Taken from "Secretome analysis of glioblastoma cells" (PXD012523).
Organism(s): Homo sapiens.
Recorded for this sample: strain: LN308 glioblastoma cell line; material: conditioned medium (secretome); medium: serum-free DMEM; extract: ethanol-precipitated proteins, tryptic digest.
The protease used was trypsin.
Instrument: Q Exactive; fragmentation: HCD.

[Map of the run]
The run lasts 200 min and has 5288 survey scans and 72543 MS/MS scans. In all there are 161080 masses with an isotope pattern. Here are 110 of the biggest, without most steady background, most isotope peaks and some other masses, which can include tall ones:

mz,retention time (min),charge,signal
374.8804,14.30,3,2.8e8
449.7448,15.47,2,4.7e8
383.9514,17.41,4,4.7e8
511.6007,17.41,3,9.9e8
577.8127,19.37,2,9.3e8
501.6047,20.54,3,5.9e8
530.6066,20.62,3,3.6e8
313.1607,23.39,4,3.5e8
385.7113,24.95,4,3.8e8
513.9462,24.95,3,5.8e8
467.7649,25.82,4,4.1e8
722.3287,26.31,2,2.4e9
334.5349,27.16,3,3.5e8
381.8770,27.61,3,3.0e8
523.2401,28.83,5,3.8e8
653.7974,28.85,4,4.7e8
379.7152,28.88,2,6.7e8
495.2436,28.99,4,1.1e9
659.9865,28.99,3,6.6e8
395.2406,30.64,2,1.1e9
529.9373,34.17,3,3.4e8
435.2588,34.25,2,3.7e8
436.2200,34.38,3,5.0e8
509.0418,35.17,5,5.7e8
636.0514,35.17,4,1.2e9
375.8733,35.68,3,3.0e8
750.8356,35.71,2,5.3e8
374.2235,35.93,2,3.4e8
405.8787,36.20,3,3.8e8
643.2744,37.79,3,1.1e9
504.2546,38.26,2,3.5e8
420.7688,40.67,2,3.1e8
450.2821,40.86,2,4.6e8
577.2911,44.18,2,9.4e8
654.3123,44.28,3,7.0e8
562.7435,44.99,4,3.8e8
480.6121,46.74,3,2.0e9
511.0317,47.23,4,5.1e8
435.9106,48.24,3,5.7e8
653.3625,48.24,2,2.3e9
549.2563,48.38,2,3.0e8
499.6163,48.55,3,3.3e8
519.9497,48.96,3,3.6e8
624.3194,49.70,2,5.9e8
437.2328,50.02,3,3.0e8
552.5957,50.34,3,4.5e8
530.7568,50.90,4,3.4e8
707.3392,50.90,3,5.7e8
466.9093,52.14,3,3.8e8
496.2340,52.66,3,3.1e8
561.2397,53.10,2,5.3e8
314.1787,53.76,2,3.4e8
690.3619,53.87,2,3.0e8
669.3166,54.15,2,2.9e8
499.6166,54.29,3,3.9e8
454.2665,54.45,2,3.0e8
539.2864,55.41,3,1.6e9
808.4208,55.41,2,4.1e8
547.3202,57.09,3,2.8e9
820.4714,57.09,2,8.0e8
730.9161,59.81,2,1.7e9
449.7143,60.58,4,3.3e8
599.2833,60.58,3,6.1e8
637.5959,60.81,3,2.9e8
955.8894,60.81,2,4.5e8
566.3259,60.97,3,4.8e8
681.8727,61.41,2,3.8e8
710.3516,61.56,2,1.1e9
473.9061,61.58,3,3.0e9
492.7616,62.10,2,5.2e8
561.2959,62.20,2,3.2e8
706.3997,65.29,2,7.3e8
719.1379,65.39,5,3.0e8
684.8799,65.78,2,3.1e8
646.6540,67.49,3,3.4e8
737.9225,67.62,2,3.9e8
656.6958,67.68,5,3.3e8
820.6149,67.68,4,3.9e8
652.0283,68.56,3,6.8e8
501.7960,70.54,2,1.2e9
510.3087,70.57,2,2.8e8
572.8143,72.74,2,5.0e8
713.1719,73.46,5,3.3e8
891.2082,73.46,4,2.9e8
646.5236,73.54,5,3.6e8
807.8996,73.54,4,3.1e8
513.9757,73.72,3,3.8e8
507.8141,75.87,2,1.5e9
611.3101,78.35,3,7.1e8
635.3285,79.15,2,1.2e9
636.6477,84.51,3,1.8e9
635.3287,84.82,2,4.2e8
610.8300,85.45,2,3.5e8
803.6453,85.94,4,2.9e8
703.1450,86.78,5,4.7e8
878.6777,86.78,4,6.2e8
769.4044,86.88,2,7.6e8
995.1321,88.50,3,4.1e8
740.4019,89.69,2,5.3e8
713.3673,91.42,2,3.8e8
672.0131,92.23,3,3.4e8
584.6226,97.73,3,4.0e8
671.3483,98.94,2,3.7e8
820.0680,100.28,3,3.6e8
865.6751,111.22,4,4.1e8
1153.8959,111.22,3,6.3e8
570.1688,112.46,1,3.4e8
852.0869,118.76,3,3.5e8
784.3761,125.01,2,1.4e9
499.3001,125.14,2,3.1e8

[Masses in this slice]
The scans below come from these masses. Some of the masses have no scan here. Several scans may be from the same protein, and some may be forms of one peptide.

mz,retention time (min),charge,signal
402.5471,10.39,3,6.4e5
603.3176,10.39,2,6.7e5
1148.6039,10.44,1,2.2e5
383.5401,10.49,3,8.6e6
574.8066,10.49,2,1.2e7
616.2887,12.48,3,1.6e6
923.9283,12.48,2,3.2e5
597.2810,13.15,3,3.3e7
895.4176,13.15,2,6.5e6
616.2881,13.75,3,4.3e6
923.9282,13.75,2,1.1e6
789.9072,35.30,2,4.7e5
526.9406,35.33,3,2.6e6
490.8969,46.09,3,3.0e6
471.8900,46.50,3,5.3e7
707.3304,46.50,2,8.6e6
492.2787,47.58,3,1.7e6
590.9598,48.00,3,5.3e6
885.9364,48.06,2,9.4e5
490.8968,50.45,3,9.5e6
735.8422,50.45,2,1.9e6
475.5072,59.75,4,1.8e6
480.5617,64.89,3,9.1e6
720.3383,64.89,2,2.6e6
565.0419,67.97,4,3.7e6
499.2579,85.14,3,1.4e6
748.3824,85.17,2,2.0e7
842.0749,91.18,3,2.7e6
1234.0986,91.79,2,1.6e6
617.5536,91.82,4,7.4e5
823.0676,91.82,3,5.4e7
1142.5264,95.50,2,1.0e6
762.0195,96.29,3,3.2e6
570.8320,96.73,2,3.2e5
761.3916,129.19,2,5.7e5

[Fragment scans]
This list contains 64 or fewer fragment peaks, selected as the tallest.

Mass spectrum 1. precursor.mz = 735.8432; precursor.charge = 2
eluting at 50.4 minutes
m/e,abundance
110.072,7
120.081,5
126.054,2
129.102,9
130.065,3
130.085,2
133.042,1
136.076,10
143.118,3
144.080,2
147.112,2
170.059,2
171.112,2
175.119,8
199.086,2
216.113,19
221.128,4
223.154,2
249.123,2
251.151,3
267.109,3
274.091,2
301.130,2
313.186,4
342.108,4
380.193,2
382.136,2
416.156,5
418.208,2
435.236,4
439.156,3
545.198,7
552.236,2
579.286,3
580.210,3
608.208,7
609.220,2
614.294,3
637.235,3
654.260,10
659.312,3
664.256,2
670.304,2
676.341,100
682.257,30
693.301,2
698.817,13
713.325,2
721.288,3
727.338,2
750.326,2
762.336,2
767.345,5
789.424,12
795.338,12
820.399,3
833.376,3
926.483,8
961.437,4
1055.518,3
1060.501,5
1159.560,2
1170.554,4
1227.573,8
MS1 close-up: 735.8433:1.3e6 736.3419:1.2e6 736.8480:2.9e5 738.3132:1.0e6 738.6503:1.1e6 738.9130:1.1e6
Candidate peptides:
* [+57.0215]-WGDEHIPGSPYR	high
From: Filamin-A (FLNA, P21333)
Annotation:
y1 175.12
y3 435.24
y5 579.29
y6 676.34
y7 789.42
y8 926.48
y9 1055.52
y10 1170.55
y11 1227.57
y11++ 614.29
b2 301.13
b3 416.16
b4 545.20
b5 682.26
b6 795.34
y3-NH3 418.21
y6-NH3 659.31
a1 216.11
a5 654.26
a6 767.35
int. HI-CO 223.15
int. HI 251.15
int. EH 267.11
int. EHI 380.19
int. DEH 382.14
int. GDEH 439.16
imm H 110.07
imm Y 136.08

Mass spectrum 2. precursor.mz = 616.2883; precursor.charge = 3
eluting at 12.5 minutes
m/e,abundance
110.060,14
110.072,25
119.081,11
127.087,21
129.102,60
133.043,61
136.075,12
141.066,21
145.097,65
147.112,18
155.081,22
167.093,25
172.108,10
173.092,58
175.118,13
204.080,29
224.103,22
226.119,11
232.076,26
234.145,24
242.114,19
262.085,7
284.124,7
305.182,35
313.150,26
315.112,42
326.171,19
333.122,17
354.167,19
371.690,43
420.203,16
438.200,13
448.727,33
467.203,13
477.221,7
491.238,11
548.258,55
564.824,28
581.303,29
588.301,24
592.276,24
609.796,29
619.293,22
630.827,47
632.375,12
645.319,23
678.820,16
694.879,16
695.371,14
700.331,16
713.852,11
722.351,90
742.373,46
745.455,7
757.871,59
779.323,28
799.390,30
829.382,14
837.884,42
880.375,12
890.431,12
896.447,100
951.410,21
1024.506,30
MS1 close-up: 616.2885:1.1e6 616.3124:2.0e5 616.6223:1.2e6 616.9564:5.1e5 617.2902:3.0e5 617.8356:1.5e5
Candidate peptides:
* ATC[+57.0215]APQH[+57.0215]GAPGPGPADASK	high
From: Filamin-A (FLNA, P21333)
Annotation:
y1 147.11
y2 234.15
y3 305.18
y6 588.30
y7 645.32
y8 742.37
y8++ 371.69
y9 799.39
y10 896.45
y10++ 448.73
y12 1024.51
y13++ 609.80
y15++ 722.35
y16++ 757.87
y17++ 837.88
b2 173.09
b3 333.12
b8 880.38
b9 951.41
y1-H2O 129.10
b2-H2O 155.08
b3-H2O 315.11
b9-H2O++ 467.20
a2 145.10
int. C[+57.0215]A-CO 204.08
int. PQ 226.12
int. C[+57.0215]A 232.08
int. TC[+57.0215] 262.09
int. PAD 284.12
int. PGPAD 438.20
int. PQH[+57.0215]G 477.22
int. APQH[+57.0215] 491.24
int. PQH[+57.0215]GA 548.26
imm H 110.07
imm C(cam) 133.04

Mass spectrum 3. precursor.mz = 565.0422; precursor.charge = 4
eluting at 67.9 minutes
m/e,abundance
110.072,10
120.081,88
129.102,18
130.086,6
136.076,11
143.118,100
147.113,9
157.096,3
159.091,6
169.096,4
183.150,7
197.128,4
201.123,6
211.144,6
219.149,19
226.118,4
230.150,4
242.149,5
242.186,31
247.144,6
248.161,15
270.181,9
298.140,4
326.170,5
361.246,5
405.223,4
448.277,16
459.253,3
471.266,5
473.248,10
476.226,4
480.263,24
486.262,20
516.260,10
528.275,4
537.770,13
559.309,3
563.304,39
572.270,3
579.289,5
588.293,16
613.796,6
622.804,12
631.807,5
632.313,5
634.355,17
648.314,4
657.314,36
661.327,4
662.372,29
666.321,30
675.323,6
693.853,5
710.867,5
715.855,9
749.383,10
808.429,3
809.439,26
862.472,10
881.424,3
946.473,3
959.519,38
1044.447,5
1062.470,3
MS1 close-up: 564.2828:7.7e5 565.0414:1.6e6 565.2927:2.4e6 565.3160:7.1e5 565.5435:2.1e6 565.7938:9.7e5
Candidate peptides:
* [+57.0215]-LVSNHSLHETSSVFVDSLTK	moderate
From: Filamin-A (FLNA, P21333), if the peptide is right
Annotation:
y1 147.11
y2 248.16
y3 361.25
y4 448.28
y5 563.30
y6 662.37
y7 809.44
y7++ 405.22
b2 270.18
b7 808.43
b8++ 473.25
b9++ 537.77
b10++ 588.29
b11++ 631.81
b12++ 675.32
y1-H2O 129.10
y1-NH3 130.09
y2-H2O 230.15
b10-H2O++ 579.29
b11-H2O++ 622.80
b12-H2O++ 666.32
b13-H2O++ 715.86
a1 143.12
a2 242.19
int. SL 201.12
int. VF-CO 219.15
int. VF 247.14
imm H 110.07
imm F 120.08
b11++ isotope 632.31

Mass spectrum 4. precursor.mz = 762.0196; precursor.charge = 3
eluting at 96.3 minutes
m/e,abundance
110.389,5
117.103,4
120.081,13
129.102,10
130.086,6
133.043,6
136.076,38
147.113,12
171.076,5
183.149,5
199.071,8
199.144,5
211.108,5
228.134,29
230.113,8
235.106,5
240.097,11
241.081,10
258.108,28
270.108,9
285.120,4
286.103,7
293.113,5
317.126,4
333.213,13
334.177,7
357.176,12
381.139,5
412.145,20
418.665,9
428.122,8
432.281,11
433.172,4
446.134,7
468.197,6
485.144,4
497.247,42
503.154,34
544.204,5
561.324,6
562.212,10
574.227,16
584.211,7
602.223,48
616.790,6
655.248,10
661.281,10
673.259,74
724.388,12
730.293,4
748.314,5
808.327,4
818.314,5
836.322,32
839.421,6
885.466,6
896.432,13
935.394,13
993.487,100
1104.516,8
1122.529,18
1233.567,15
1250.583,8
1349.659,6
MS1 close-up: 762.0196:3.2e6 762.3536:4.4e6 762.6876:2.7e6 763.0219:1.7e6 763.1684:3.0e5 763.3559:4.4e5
Candidate peptides:
* [+26.0157]-DGSC[+57.0215]GVAYVVQEPGDYEVSVK	moderate
From: Filamin-A (FLNA, P21333), if the peptide is right
Annotation:
y1 147.11
y3 333.21
y4 432.28
y5 561.32
y6 724.39
y8 896.43
y9 993.49
y9++ 497.25
y10 1122.53
y11 1250.58
y12 1349.66
b2 199.07
b3 286.10
b4 446.13
b5 503.15
b6 602.22
b7 673.26
b8 836.32
b9 935.39
y1-H2O 129.10
y1-NH3 130.09
y10-H2O 1104.52
y11-NH3 1233.57
y11-H2O++ 616.79
b4-H2O 428.12
b5-H2O 485.14
b6-H2O 584.21
b7-H2O 655.25
b8-H2O 818.31
a2 171.08
a3 258.11
a6 574.23
a8 808.33
int. VV 199.14
int. VQ 228.13
int. AY 235.11
int. PGD 270.11
int. YE 293.11
int. C[+57.0215]GV 317.13
int. VAY 334.18
int. VQE 357.18
int. PGDY 433.17
int. PGDYE 562.21
int. PGDYEV 661.28
imm C(cam) 133.04
imm Y 136.08

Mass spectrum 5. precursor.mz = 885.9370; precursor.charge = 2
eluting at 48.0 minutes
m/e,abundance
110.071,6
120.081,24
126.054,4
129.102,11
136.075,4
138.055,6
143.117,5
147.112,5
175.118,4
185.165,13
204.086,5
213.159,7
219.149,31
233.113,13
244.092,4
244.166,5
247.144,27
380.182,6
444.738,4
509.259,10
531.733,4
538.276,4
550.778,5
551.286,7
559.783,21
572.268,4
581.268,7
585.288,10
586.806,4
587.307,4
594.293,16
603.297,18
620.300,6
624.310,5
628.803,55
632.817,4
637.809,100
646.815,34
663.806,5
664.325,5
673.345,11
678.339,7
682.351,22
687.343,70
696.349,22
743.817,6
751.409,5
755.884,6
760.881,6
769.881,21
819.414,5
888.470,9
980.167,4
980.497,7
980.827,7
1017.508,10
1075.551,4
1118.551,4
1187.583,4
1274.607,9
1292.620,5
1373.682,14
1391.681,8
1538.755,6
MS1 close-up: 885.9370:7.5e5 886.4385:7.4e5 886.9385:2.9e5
Candidate peptides:
* LVSNHSLHETSSVFVD	very high
From: Filamin-A (FLNA, P21333)
Annotation:
y2 233.11
y3 380.18
b2 213.16
b7 751.41
b8 888.47
b8++ 444.74
b9 1017.51
b9++ 509.26
b10 1118.55
b10++ 559.78
b11++ 603.30
b12 1292.62
b12++ 646.82
b13 1391.68
b13++ 696.35
b14 1538.76
b14++ 769.88
b15++ 819.41
b10-H2O++ 550.78
b11-H2O 1187.58
b11-H2O++ 594.29
b12-H2O 1274.61
b12-H2O++ 637.81
b13-H2O 1373.68
b13-H2O++ 687.34
b14-H2O++ 760.88
a2 185.17
int. VF-CO 219.15
int. VF 247.14
imm H 110.07
imm F 120.08

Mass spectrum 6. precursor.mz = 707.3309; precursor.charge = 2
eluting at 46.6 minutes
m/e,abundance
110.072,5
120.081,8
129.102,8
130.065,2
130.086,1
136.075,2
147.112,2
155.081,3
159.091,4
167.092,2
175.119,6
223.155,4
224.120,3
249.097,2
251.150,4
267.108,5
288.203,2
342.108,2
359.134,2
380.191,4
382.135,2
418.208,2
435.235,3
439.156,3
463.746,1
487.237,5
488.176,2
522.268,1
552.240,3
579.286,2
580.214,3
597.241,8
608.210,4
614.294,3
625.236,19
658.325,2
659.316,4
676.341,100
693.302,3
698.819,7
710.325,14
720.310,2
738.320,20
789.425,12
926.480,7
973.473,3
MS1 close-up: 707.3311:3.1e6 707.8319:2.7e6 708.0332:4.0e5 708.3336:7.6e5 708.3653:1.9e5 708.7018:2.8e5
Compared with scan 1, this peptide measures about 57.02 Da lighter. The peaks in common include that scan's y1, y3, y5, y6, y7, y8 and y11++. Moved by the same mass: scan 1's b3 to 359.13, b4 to 488.18, b5 to 625.24, b6 to 738.32.
Candidate peptides:
* WGDEHIPGSPYR	very high
From: Filamin-A (FLNA, P21333)
Annotation:
y1 175.12
y3 435.24
y4 522.27
y5 579.29
y6 676.34
y7 789.43
y8 926.48
y8++ 463.75
y11++ 614.29
b3 359.13
b4 488.18
b5 625.24
b6 738.32
y3-NH3 418.21
y6-H2O 658.33
y6-NH3 659.32
b6-H2O 720.31
a5 597.24
a6 710.33
precursor-NH3++ 698.82
int. PG 155.08
int. HI-CO 223.16
int. EH-H2O 249.10
int. HI 251.15
int. EH 267.11
int. EHI 380.19
int. DEH 382.14
int. GDEH 439.16
imm H 110.07
imm Y 136.08
imm W 159.09

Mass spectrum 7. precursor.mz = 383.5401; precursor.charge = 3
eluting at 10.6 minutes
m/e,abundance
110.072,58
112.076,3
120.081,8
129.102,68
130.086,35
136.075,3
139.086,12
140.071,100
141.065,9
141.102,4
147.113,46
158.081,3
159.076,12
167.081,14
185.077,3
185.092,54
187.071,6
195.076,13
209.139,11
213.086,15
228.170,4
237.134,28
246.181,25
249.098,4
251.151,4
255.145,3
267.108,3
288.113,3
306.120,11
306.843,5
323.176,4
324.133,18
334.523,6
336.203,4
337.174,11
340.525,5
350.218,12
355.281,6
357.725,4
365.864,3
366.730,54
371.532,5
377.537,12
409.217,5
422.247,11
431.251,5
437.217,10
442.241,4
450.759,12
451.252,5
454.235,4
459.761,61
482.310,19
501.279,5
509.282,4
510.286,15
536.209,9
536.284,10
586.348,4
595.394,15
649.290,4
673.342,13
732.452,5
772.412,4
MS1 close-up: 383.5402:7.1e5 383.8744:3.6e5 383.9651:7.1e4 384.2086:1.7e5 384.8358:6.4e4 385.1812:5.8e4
Candidate peptides:
* ETGEHLVHVK	very high
From: Filamin-A (FLNA, P21333)
Annotation:
y1 147.11
y2 246.18
y4 482.31
y5 595.39
y6 732.45
y6++ 366.73
y7++ 431.25
y8++ 459.76
y8+++ 306.84
y9++ 510.29
y9+++ 340.53
y1-H2O 129.10
y1-NH3 130.09
y2-H2O 228.17
y7-H2O++ 422.25
y8-H2O++ 450.76
y8-NH3++ 451.25
y9-H2O++ 501.28
b2-H2O 213.09
b5-H2O 536.21
b6-H2O 649.29
precursor-H2O+++ 377.54
int. TG-H2O 141.07
int. TG 159.08
int. GE 187.07
int. VH-CO 209.14
int. VH 237.13
int. EH-H2O 249.10
int. HL 251.15
int. EH 267.11
int. GEH-H2O 306.12
int. GEH 324.13
int. VHV 336.20
int. HLV 350.22
int. GEHL 437.22
imm H 110.07

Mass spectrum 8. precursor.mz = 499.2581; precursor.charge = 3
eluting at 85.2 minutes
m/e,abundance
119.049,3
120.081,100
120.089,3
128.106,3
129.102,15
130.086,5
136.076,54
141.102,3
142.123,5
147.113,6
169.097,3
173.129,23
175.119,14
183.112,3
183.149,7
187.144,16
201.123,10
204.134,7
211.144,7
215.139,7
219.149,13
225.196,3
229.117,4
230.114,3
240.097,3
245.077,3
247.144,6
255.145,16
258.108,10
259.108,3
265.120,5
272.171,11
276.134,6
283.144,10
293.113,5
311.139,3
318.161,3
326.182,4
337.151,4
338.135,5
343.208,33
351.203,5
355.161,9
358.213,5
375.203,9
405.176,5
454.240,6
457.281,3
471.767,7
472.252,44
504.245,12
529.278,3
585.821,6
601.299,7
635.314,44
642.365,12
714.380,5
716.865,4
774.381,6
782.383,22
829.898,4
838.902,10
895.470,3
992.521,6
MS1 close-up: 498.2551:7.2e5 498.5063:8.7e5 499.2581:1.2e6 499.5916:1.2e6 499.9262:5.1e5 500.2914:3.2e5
Candidate peptides:
* VFQEPLFYEAPR	very high
From: Procathepsin L (CTSL, P07711)
Annotation:
y1 175.12
y2 272.17
y3 343.21
y4 472.25
y5 635.31
y5++ 318.16
y6 782.38
y7 895.47
y8 992.52
b2 247.14
b3 375.20
b4 504.25
b5 601.30
b6 714.38
y2-NH3 255.15
y3-NH3 326.18
y4-H2O 454.24
a2 219.15
int. AP-CO 141.10
int. AP 169.10
int. PL-CO 183.15
int. PL 211.14
int. QE-CO 230.11
int. QE-H2O 240.10
int. QE 258.11
int. YE-CO 265.12
int. FQ 276.13
int. FY-CO 283.14
int. YE 293.11
int. FY 311.14
int. QEP-H2O 337.15
int. QEP 355.16
int. PLF 358.21
int. FQE 405.18
imm F 120.08
imm Y 136.08

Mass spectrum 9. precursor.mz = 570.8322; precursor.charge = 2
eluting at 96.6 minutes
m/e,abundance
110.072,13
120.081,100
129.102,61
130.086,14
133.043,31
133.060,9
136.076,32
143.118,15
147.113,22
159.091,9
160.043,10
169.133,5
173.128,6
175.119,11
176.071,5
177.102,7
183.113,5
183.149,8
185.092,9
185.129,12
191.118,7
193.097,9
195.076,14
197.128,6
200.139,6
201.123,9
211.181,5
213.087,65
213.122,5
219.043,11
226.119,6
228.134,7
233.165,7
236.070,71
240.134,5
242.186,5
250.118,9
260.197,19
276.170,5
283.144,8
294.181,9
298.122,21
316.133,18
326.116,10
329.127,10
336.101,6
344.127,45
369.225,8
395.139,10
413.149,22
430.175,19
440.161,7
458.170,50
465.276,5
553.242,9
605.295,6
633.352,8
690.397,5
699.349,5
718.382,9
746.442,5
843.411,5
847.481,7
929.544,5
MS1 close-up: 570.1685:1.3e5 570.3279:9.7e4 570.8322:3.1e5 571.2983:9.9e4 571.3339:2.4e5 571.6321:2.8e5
Candidate peptides:
* [+26.0157]-RGFVFITFK	low
From: Heterogeneous nuclear ribonucleoprotein A/B (HNRNPAB, Q99729), if the peptide is right
Annotation:
y1 147.11
y2 294.18
b5 633.35
b6 746.44
b7 847.48
y1-H2O 129.10
y1-NH3 130.09
y2-H2O 276.17
imm F 120.08

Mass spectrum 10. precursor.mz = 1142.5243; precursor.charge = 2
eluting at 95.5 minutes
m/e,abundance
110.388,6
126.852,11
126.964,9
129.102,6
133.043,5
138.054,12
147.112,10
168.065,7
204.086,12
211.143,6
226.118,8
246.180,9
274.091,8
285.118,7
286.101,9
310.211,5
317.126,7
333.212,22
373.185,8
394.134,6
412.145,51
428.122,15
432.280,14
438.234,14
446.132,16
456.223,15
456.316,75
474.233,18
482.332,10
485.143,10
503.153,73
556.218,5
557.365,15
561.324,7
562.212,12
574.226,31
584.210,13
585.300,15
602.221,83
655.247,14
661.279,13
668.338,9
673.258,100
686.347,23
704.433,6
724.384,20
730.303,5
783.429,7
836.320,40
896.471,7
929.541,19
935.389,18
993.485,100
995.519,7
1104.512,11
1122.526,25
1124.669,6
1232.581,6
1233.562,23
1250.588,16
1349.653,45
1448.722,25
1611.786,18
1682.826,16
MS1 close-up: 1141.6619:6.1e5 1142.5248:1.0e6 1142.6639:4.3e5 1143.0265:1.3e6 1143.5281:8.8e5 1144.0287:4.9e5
Candidate peptides:
* [+26.0157]-DGSC[+57.0215]GVAYVVQEPGDYEVSVK	high
From: Filamin-A (FLNA, P21333)
Annotation:
y1 147.11
y2 246.18
y3 333.21
y4 432.28
y5 561.32
y6 724.38
y9 993.49
y10 1122.53
y11 1250.59
y12 1349.65
y13 1448.72
y14 1611.79
y15 1682.83
b3 286.10
b4 446.13
b5 503.15
b6 602.22
b7 673.26
b8 836.32
b9 935.39
y1-H2O 129.10
y10-H2O 1104.51
y11-H2O 1232.58
y11-NH3 1233.56
b4-H2O 428.12
b5-H2O 485.14
b6-H2O 584.21
b7-H2O 655.25
a6 574.23
int. C[+57.0215]GV 317.13
int. PGDYE 562.21
int. PGDYEV 661.28
imm C(cam) 133.04

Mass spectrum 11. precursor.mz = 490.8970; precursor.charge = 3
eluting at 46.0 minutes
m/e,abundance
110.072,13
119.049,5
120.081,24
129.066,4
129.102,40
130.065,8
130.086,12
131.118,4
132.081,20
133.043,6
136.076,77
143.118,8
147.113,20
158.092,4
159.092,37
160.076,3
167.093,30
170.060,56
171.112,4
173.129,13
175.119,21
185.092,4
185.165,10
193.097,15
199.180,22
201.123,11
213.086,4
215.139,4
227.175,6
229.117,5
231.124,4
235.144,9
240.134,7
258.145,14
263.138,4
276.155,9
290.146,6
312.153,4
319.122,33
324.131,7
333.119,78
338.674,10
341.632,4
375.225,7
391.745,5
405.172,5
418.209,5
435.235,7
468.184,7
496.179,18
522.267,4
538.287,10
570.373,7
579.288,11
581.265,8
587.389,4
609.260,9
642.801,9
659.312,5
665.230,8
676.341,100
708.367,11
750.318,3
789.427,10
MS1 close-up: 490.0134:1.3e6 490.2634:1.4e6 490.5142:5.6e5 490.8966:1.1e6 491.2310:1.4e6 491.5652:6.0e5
Same neutral mass as scan 1, in a different charge state, but 4 min earlier. A modification may sit on another residue here, which would move the fragments between the two sites. Recurring here: that scan's y1, y3, y5, y6 and y7.
Candidate peptides:
* WGDEH[+57.0215]IPGSPYR	low
* WGDE[+57.0215]HIPGSPYR	very low
Same sequence; the site is what is uncertain.
From: Filamin-A (FLNA, P21333), if the peptide is right
Annotation (top candidate):
y1 175.12
y3 435.24
y4 522.27
y5 579.29
y5++ 290.15
y6 676.34
y6++ 338.67
y7 789.43
y11++ 642.80
b5++ 341.63
y1-NH3 158.09
y3-NH3 418.21
y6-NH3 659.31
int. GDEH[+57.0215] 496.18
imm H 110.07
imm Y 136.08
imm W 159.09

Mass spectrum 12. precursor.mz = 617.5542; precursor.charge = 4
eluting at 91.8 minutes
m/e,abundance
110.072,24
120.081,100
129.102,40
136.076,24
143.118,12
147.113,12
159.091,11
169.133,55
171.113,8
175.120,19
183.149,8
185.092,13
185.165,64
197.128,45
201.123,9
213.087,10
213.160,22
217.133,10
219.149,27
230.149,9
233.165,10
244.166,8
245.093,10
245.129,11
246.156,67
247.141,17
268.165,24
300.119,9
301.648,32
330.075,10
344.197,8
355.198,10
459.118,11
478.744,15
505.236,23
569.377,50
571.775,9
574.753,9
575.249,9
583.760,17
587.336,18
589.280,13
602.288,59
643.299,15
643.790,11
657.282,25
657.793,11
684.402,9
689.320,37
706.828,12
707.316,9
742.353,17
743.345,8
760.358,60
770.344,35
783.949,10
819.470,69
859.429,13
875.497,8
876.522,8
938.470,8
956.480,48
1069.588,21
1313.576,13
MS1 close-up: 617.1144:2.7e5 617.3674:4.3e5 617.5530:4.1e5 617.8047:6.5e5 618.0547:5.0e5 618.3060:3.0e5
Candidate peptides:
* FNEEHIPDSPFVVPVASPSGDAR	very high
From: Filamin-A (FLNA, P21333)
Annotation:
y1 175.12
y2 246.16
y5 505.24
y6 602.29
y6++ 301.65
y7 689.32
y8 760.36
y9 859.43
y10 956.48
y10++ 478.74
b6 770.34
b10++ 583.76
b11 1313.58
b12++ 706.83
y8-H2O 742.35
y10-H2O 938.47
b2-NH3 245.09
b10-H2O++ 574.75
b10-NH3++ 575.25
int. VA-CO 143.12
int. VP-CO 169.13
int. VA 171.11
int. SP 185.09
int. VP 197.13
int. PD 213.09
int. PF-CO 217.13
int. PF 245.13
int. PVA 268.17
int. PDS 300.12
int. PFV 344.20
int. PVAS 355.20
imm H 110.07
imm F 120.08

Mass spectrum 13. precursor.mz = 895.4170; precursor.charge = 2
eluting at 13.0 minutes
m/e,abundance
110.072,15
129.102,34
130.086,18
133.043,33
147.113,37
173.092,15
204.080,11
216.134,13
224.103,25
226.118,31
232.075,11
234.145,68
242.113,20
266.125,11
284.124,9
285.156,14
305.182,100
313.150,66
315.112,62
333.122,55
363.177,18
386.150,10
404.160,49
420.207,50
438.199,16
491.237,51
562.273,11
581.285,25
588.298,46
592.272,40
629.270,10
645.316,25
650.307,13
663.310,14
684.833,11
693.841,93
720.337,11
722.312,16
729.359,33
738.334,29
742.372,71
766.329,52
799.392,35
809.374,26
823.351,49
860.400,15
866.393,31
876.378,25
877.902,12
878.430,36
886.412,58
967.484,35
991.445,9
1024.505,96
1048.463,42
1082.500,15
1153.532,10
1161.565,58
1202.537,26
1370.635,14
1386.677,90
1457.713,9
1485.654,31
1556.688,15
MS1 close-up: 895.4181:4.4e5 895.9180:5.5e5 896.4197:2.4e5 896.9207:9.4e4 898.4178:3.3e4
Against scan 2, the neutral mass is about 57.02 Da lighter. The peaks in common include scan 2's y1, y2, y3, y6, y7, y8, y9 and y12. Shifted by that mass, divided by the ion's charge: scan 2's b8 to 823.35, y13++ to 581.29, y15++ to 693.84, y16++ to 729.36, y17++ to 809.37.
Candidate peptides:
* ATC[+57.0215]APQHGAPGPGPADASK	high
* ATC[+57.0215]APQHGPAGPGPADASK	very low
These differ by one swap of neighbours.
From: Filamin-A (FLNA, P21333)
Annotation (top candidate):
y1 147.11
y2 234.15
y3 305.18
y4 420.21
y6 588.30
y7 645.32
y8 742.37
y9 799.39
y11 967.48
y12 1024.51
y13 1161.57
y13++ 581.29
y15 1386.68
y15++ 693.84
y16 1457.71
y16++ 729.36
y17++ 809.37
b2 173.09
b3 333.12
b4 404.16
b6 629.27
b7 766.33
b8 823.35
b10 991.45
b11 1048.46
b13 1202.54
b15 1370.64
b16 1485.65
b17 1556.69
y1-H2O 129.10
y1-NH3 130.09
y2-H2O 216.13
y10-H2O 878.43
y15-H2O++ 684.83
b3-H2O 315.11
b4-H2O 386.15
b9-H2O 876.38
a7 738.33
precursor-H2O++ 886.41
int. C[+57.0215]A-CO 204.08
int. PQ 226.12
int. C[+57.0215]A 232.08
int. QH 266.13
int. PAD 284.12
int. PQH 363.18
int. PGPAD 438.20
int. PQHGA 491.24
imm H 110.07
imm C(cam) 133.04

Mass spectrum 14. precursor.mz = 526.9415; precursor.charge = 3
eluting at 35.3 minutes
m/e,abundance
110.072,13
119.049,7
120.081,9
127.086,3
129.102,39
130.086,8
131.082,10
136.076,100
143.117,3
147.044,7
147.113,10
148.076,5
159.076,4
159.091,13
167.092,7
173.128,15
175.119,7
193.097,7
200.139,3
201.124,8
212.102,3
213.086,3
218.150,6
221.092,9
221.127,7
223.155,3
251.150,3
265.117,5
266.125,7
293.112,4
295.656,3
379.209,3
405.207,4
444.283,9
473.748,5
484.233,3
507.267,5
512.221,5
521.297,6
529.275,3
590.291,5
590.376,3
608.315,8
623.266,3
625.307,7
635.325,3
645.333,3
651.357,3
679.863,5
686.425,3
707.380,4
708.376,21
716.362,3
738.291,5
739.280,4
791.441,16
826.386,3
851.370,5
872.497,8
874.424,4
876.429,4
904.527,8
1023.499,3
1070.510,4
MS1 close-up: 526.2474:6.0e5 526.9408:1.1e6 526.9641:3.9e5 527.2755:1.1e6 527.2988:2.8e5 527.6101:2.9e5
Candidate peptides:
* YGGPYHIGGSPFKAK	very high
From: Filamin-A (FLNA, P21333)
Annotation:
y1 147.11
y2 218.15
y8 791.44
y9 904.53
y10++ 521.30
y12++ 651.36
y13++ 679.86
y14++ 708.38
b2 221.09
y1-H2O 129.10
y1-NH3 130.09
y2-H2O 200.14
y2-NH3 201.12
a2 193.10
int. GGP 212.10
int. HI-CO 223.16
int. HI 251.15
int. PYHIGG 625.31
imm H 110.07
imm F 120.08
imm Y 136.08

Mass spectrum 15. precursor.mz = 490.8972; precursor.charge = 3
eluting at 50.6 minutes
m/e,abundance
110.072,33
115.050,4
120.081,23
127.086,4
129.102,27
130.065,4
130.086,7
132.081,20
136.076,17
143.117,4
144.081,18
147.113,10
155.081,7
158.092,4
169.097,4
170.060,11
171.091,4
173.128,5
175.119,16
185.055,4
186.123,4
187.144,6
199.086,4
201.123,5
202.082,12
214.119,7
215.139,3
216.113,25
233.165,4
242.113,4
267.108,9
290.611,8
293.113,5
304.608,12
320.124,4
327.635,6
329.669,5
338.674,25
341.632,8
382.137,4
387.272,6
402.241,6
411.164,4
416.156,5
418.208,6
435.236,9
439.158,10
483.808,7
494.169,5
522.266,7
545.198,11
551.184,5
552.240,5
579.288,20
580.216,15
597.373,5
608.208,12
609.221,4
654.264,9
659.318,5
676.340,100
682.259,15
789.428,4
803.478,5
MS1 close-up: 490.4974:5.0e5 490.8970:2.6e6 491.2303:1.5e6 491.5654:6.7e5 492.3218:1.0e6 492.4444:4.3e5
The same neutral mass as scan 1, in a different charge state and at about the same time. Recurring here: scan 1's b3, b4, b5, y1, y3, y5, y6 and y7.
Candidate peptides:
* [+57.0215]-WGDEHIPGSPYR	moderate
From: Filamin-A (FLNA, P21333), if the peptide is right
Annotation:
y1 175.12
y3 435.24
y4 522.27
y5 579.29
y6 676.34
y6++ 338.67
y7 789.43
b3 416.16
b4 545.20
b5 682.26
b5++ 341.63
y1-NH3 158.09
y3-NH3 418.21
y6-NH3 659.32
y6-H2O++ 329.67
a1 216.11
a5 654.26
int. PG-CO 127.09
int. PG 155.08
int. PGS 242.11
int. EH 267.11
int. DEH 382.14
int. GDEH 439.16
imm H 110.07
imm Y 136.08

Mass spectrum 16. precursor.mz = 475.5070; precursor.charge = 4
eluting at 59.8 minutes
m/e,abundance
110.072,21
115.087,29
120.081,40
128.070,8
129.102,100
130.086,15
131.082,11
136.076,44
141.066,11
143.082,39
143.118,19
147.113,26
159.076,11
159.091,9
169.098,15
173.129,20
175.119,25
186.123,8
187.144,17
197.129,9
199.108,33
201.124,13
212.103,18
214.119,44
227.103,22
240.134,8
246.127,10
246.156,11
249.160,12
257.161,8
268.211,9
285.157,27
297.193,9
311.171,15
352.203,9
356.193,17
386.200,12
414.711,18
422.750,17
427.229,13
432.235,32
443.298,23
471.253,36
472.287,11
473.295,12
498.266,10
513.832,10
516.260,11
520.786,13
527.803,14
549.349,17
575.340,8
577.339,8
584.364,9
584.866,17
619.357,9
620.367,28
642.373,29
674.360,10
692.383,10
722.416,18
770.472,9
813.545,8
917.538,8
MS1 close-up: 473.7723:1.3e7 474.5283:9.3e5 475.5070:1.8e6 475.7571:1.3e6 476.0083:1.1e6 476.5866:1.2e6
Candidate peptides:
* GGKIC[+57.0215]LTDHFKPLWAR	very high
From: Ubiquitin-fold modifier-conjugating enzyme 1 (UFC1, Q9Y3C8)
Annotation:
y1 175.12
y2 246.16
y3 432.24
y5 642.37
y6 770.47
y7 917.54
y8++ 527.80
y8+++ 352.20
y11++ 692.38
b5 516.26
precursor-NH3++++ 471.25
imm H 110.07
imm F 120.08
imm W 159.09

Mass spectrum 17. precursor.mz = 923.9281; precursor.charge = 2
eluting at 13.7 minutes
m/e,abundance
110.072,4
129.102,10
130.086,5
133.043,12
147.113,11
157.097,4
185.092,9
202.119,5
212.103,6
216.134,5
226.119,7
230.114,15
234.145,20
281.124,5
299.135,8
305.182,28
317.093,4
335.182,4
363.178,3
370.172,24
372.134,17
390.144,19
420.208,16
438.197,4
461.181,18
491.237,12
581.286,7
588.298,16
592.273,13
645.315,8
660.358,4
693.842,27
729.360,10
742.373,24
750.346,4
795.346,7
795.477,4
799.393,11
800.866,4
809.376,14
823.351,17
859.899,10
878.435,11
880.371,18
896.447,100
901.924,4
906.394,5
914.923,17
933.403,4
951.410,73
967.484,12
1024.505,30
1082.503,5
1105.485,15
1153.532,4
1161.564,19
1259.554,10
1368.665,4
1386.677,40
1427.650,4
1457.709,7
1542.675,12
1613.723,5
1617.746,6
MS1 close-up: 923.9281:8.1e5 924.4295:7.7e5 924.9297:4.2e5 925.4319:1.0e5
The same neutral mass as scan 2, in a different charge state. A modification may sit on another residue here, which would move the fragments between the two sites. Recurring here: that scan's y2, y3, y6, y7, y8, y9, y10 and y12.
Candidate peptides:
* [+57.0215]-ATC[+57.0215]APQHGAPGPGPADASK	high
From: Filamin-A (FLNA, P21333)
Annotation:
y1 147.11
y2 234.15
y3 305.18
y4 420.21
y6 588.30
y7 645.32
y8 742.37
y9 799.39
y10 896.45
y11 967.48
y12 1024.51
y13 1161.56
y13++ 581.29
y15 1386.68
y15++ 693.84
y16 1457.71
y16++ 729.36
y17 1617.75
y17++ 809.38
y18++ 859.90
b2 230.11
b3 390.14
b4 461.18
b7 823.35
b8 880.37
b9 951.41
b11 1105.49
b13 1259.55
b15 1427.65
b16 1542.68
b17 1613.72
y1-H2O 129.10
y1-NH3 130.09
y2-H2O 216.13
y10-H2O 878.44
y15-H2O 1368.67
y17-NH3++ 800.87
b2-H2O 212.10
b3-H2O 372.13
b9-H2O 933.40
a2 202.12
precursor-H2O++ 914.92
int. PQ 226.12
int. PQH 363.18
int. PGPAD 438.20
int. PQHGA 491.24
imm H 110.07
imm C(cam) 133.04

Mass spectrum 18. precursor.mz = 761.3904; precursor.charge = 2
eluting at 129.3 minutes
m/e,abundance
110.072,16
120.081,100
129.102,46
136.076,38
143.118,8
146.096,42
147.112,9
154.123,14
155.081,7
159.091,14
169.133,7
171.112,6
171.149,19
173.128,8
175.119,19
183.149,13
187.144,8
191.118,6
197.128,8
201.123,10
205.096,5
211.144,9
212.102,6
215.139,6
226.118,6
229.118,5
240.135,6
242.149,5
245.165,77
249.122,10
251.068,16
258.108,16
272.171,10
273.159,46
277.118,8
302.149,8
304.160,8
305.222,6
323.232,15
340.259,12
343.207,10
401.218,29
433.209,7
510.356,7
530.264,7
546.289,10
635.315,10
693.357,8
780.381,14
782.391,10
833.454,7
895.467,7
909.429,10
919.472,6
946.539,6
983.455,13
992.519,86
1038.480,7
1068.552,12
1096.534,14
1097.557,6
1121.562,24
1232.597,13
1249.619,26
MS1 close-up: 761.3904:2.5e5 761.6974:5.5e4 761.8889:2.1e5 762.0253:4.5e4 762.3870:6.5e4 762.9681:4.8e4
Relative to scan 8, this peptide measures about 26.01 Da heavier. The peaks in common include scan 8's y1, y2, y3, y5, y7 and y8. Shifted by that mass: that scan's b2 to 273.16, b3 to 401.22, b4 to 530.26.
Candidate peptides:
* [+26.0157]-VFQEPLFYEAPR	moderate
From: Procathepsin L (CTSL, P07711), if the peptide is right
Annotation:
y1 175.12
y2 272.17
y3 343.21
y5 635.32
y7 895.47
y8 992.52
y9 1121.56
y10 1249.62
b2 273.16
b3 401.22
b4 530.26
b10-H2O 1232.60
a2 245.17
int. PL-CO 183.15
int. PL 211.14
int. QE 258.11
imm F 120.08
imm Y 136.08

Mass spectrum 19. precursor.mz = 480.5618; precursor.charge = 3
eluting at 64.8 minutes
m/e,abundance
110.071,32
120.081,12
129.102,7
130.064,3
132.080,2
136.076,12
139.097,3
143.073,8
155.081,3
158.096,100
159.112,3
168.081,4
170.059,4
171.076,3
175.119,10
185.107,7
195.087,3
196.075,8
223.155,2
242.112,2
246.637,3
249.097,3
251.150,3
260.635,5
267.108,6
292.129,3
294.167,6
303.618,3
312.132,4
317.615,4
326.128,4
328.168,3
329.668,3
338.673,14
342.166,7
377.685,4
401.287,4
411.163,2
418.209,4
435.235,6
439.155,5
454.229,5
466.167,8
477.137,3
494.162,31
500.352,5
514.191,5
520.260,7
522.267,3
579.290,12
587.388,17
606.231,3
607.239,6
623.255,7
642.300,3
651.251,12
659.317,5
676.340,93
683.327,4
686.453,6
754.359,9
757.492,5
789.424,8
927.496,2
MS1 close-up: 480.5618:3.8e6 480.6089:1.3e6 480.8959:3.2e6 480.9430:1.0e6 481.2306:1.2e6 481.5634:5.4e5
Compared with scan 6, this peptide measures about 26.02 Da heavier. Recurring here: that scan's y1, y3, y4, y5, y6 and y7. Shifted by that mass: scan 6's b4 to 514.19, b5 to 651.25.
Candidate peptides:
* [+26.0157]-WGDEHIPGSPYR	high
From: Filamin-A (FLNA, P21333)
Annotation:
y1 175.12
y3 435.24
y4 522.27
y5 579.29
y6 676.34
y6++ 338.67
y7 789.42
b4 514.19
b5 651.25
b5++ 326.13
y3-NH3 418.21
y6-NH3 659.32
y6-H2O++ 329.67
a1 185.11
a5 623.26
int. PGS 242.11
int. GDEH 439.16
imm H 110.07
imm Y 136.08

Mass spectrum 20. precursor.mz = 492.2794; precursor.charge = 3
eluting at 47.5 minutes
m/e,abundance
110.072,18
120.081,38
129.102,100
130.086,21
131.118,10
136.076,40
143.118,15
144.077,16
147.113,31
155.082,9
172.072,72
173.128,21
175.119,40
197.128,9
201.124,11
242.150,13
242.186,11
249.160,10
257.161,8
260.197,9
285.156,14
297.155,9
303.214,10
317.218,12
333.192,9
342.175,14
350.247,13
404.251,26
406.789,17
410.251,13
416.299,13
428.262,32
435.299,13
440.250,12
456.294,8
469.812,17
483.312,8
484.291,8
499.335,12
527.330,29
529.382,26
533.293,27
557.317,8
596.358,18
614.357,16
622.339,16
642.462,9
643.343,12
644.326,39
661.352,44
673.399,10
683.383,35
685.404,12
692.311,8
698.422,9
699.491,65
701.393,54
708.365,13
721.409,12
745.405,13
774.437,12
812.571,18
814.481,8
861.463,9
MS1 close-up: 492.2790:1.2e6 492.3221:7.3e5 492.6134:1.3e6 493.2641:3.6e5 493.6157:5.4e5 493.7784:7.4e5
Candidate peptides:
* [+57.0215]-RLTVSSLQESGLK	moderate
From: Filamin-A (FLNA, P21333), if the peptide is right
Annotation:
y1 147.11
y2 260.20
y3 317.22
y4 404.25
y5 533.29
y6 661.35
y7 774.44
y8 861.46
b3 428.26
b4 527.33
b5 614.36
b6 701.39
b7 814.48
y1-H2O 129.10
y1-NH3 130.09
y2-H2O 242.19
y6-H2O 643.34
y6-NH3 644.33
b3-H2O 410.25
b6-H2O 683.38
a4 499.34
a6 673.40

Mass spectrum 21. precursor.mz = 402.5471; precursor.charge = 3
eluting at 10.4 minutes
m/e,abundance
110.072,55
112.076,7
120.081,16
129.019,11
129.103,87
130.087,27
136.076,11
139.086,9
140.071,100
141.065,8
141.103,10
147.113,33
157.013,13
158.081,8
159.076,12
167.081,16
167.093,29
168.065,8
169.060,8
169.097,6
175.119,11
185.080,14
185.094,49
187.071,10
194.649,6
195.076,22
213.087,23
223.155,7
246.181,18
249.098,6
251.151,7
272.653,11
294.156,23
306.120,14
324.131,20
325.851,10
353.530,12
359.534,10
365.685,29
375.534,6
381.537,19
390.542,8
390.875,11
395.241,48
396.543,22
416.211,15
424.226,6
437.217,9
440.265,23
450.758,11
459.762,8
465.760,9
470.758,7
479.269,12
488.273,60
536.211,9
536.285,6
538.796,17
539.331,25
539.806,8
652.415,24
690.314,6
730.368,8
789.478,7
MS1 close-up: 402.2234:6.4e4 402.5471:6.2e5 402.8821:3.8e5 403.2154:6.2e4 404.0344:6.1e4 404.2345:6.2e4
Compared with scan 7, the neutral mass is about 57.02 Da heavier. The peaks in common include that scan's y1 and y2. Moved by the same mass, divided by the ion's charge: scan 7's y4 to 539.33, y5 to 652.42, y6 to 789.48, y6++ to 395.24, y7++ to 459.76.
Candidate peptides:
* ETGEHLVH[+57.0215]VK	high
From: Filamin-A (FLNA, P21333)
Annotation:
y1 147.11
y2 246.18
y3 440.27
y4 539.33
y5 652.42
y6 789.48
y6++ 395.24
y7++ 459.76
y8++ 488.27
y8+++ 325.85
y9++ 538.80
y9+++ 359.53
y1-H2O 129.10
y1-NH3 130.09
y7-H2O++ 450.76
y8-H2O++ 479.27
b2-H2O 213.09
b5-H2O 536.21
precursor-H2O+++ 396.54
int. GEH-H2O 306.12
int. GEH 324.13
int. GEHL 437.22
imm H 110.07

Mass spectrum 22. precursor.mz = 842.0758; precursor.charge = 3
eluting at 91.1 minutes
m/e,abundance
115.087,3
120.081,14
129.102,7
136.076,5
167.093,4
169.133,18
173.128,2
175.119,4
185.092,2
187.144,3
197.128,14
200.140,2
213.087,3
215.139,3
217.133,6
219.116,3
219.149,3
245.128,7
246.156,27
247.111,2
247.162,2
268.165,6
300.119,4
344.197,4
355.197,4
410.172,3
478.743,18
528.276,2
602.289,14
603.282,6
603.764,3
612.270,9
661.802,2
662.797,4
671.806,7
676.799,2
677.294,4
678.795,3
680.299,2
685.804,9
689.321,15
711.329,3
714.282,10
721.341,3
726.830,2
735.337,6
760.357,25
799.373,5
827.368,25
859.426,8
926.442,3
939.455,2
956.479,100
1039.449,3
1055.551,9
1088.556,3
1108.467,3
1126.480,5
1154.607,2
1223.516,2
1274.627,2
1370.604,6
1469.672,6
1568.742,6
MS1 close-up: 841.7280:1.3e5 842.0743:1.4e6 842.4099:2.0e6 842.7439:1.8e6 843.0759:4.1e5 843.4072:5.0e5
Candidate peptides:
* FNEEH[+57.0215]IPDSPFVVPVASPSGDAR	low
* [+57.0215]-FNEEHIPDSPFVVPVASPSGDAR	very low
Same sequence; the site is what is uncertain.
From: Filamin-A (FLNA, P21333), if the peptide is right
Annotation (top candidate):
y1 175.12
y2 246.16
y6 602.29
y7 689.32
y8 760.36
y9 859.43
y10 956.48
y10++ 478.74
y11 1055.55
y11++ 528.28
y12 1154.61
b5 714.28
b6 827.37
b8 1039.45
b9 1126.48
b10++ 612.27
b11 1370.60
b11++ 685.80
b12 1469.67
b12++ 735.34
b13 1568.74
y10-NH3 939.46
b9-H2O 1108.47
b11-H2O++ 676.80
b11-NH3++ 677.29
b12-NH3++ 726.83
a6 799.37
int. VP-CO 169.13
int. SP 185.09
int. VP 197.13
int. PD 213.09
int. PF-CO 217.13
int. PF 245.13
int. PVA 268.17
int. PDS 300.12
int. PFV 344.20
int. PVAS 355.20
imm F 120.08

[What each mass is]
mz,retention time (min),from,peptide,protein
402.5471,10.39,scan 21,ETGEHLVH[+57.0215]VK,FLNA
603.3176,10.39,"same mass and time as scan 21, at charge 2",ETGEHLVH[+57.0215]VK,FLNA
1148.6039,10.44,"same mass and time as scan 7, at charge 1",ETGEHLVHVK,FLNA
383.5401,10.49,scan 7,ETGEHLVHVK,FLNA
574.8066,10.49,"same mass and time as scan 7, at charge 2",ETGEHLVHVK,FLNA
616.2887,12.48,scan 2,ATC[+57.0215]APQH[+57.0215]GAPGPGPADASK,FLNA
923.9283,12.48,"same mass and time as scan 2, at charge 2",ATC[+57.0215]APQH[+57.0215]GAPGPGPADASK,FLNA
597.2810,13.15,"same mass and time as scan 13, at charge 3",ATC[+57.0215]APQHGAPGPGPADASK,FLNA
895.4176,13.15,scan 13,ATC[+57.0215]APQHGAPGPGPADASK,FLNA
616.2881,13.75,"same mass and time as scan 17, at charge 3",[+57.0215]-ATC[+57.0215]APQHGAPGPGPADASK,FLNA
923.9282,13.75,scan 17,[+57.0215]-ATC[+57.0215]APQHGAPGPGPADASK,FLNA
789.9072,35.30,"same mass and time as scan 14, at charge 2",YGGPYHIGGSPFKAK,FLNA
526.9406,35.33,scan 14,YGGPYHIGGSPFKAK,FLNA
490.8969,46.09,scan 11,WGDEH[+57.0215]IPGSPYR (uncertain),"FLNA, if the peptide is right"
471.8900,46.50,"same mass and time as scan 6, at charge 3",WGDEHIPGSPYR,FLNA
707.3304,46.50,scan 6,WGDEHIPGSPYR,FLNA
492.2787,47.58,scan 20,[+57.0215]-RLTVSSLQESGLK (uncertain),"FLNA, if the peptide is right"
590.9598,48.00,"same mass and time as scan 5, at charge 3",LVSNHSLHETSSVFVD,FLNA
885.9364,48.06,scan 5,LVSNHSLHETSSVFVD,FLNA
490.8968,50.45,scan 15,[+57.0215]-WGDEHIPGSPYR (uncertain),"FLNA, if the peptide is right"
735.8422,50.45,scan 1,[+57.0215]-WGDEHIPGSPYR,FLNA
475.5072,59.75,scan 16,GGKIC[+57.0215]LTDHFKPLWAR,UFC1
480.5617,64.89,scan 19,[+26.0157]-WGDEHIPGSPYR,FLNA
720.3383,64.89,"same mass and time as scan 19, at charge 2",[+26.0157]-WGDEHIPGSPYR,FLNA
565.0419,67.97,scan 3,[+57.0215]-LVSNHSLHETSSVFVDSLTK (uncertain),"FLNA, if the peptide is right"
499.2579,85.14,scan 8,VFQEPLFYEAPR,CTSL
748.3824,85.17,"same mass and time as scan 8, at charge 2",VFQEPLFYEAPR,CTSL
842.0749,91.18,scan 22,FNEEH[+57.0215]IPDSPFVVPVASPSGDAR (only a guess),"FLNA, if the peptide is right"
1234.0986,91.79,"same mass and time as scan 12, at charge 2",FNEEHIPDSPFVVPVASPSGDAR,FLNA
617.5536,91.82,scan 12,FNEEHIPDSPFVVPVASPSGDAR,FLNA
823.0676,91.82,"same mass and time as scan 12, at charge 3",FNEEHIPDSPFVVPVASPSGDAR,FLNA
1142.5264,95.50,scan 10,[+26.0157]-DGSC[+57.0215]GVAYVVQEPGDYEVSVK,FLNA
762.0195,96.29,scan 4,[+26.0157]-DGSC[+57.0215]GVAYVVQEPGDYEVSVK (uncertain),"FLNA, if the peptide is right"
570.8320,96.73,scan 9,[+26.0157]-RGFVFITFK (only a guess),"HNRNPAB, if the peptide is right"
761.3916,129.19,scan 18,[+26.0157]-VFQEPLFYEAPR (uncertain),"CTSL, if the peptide is right"

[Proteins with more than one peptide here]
- Scans 1, 2, 5, 6, 7, 10, 12, 13, 14, 17, 19 and 21: 7 peptides of Filamin-A (FLNA, P21333). These scans cover residues 2015-2024, 2290-2333, 2501-2515, 2521-2536, 2541-2559 and 2632-2643 of its 2647 residues. Scans 3, 4, 11, 15, 20 and 22 may belong here too.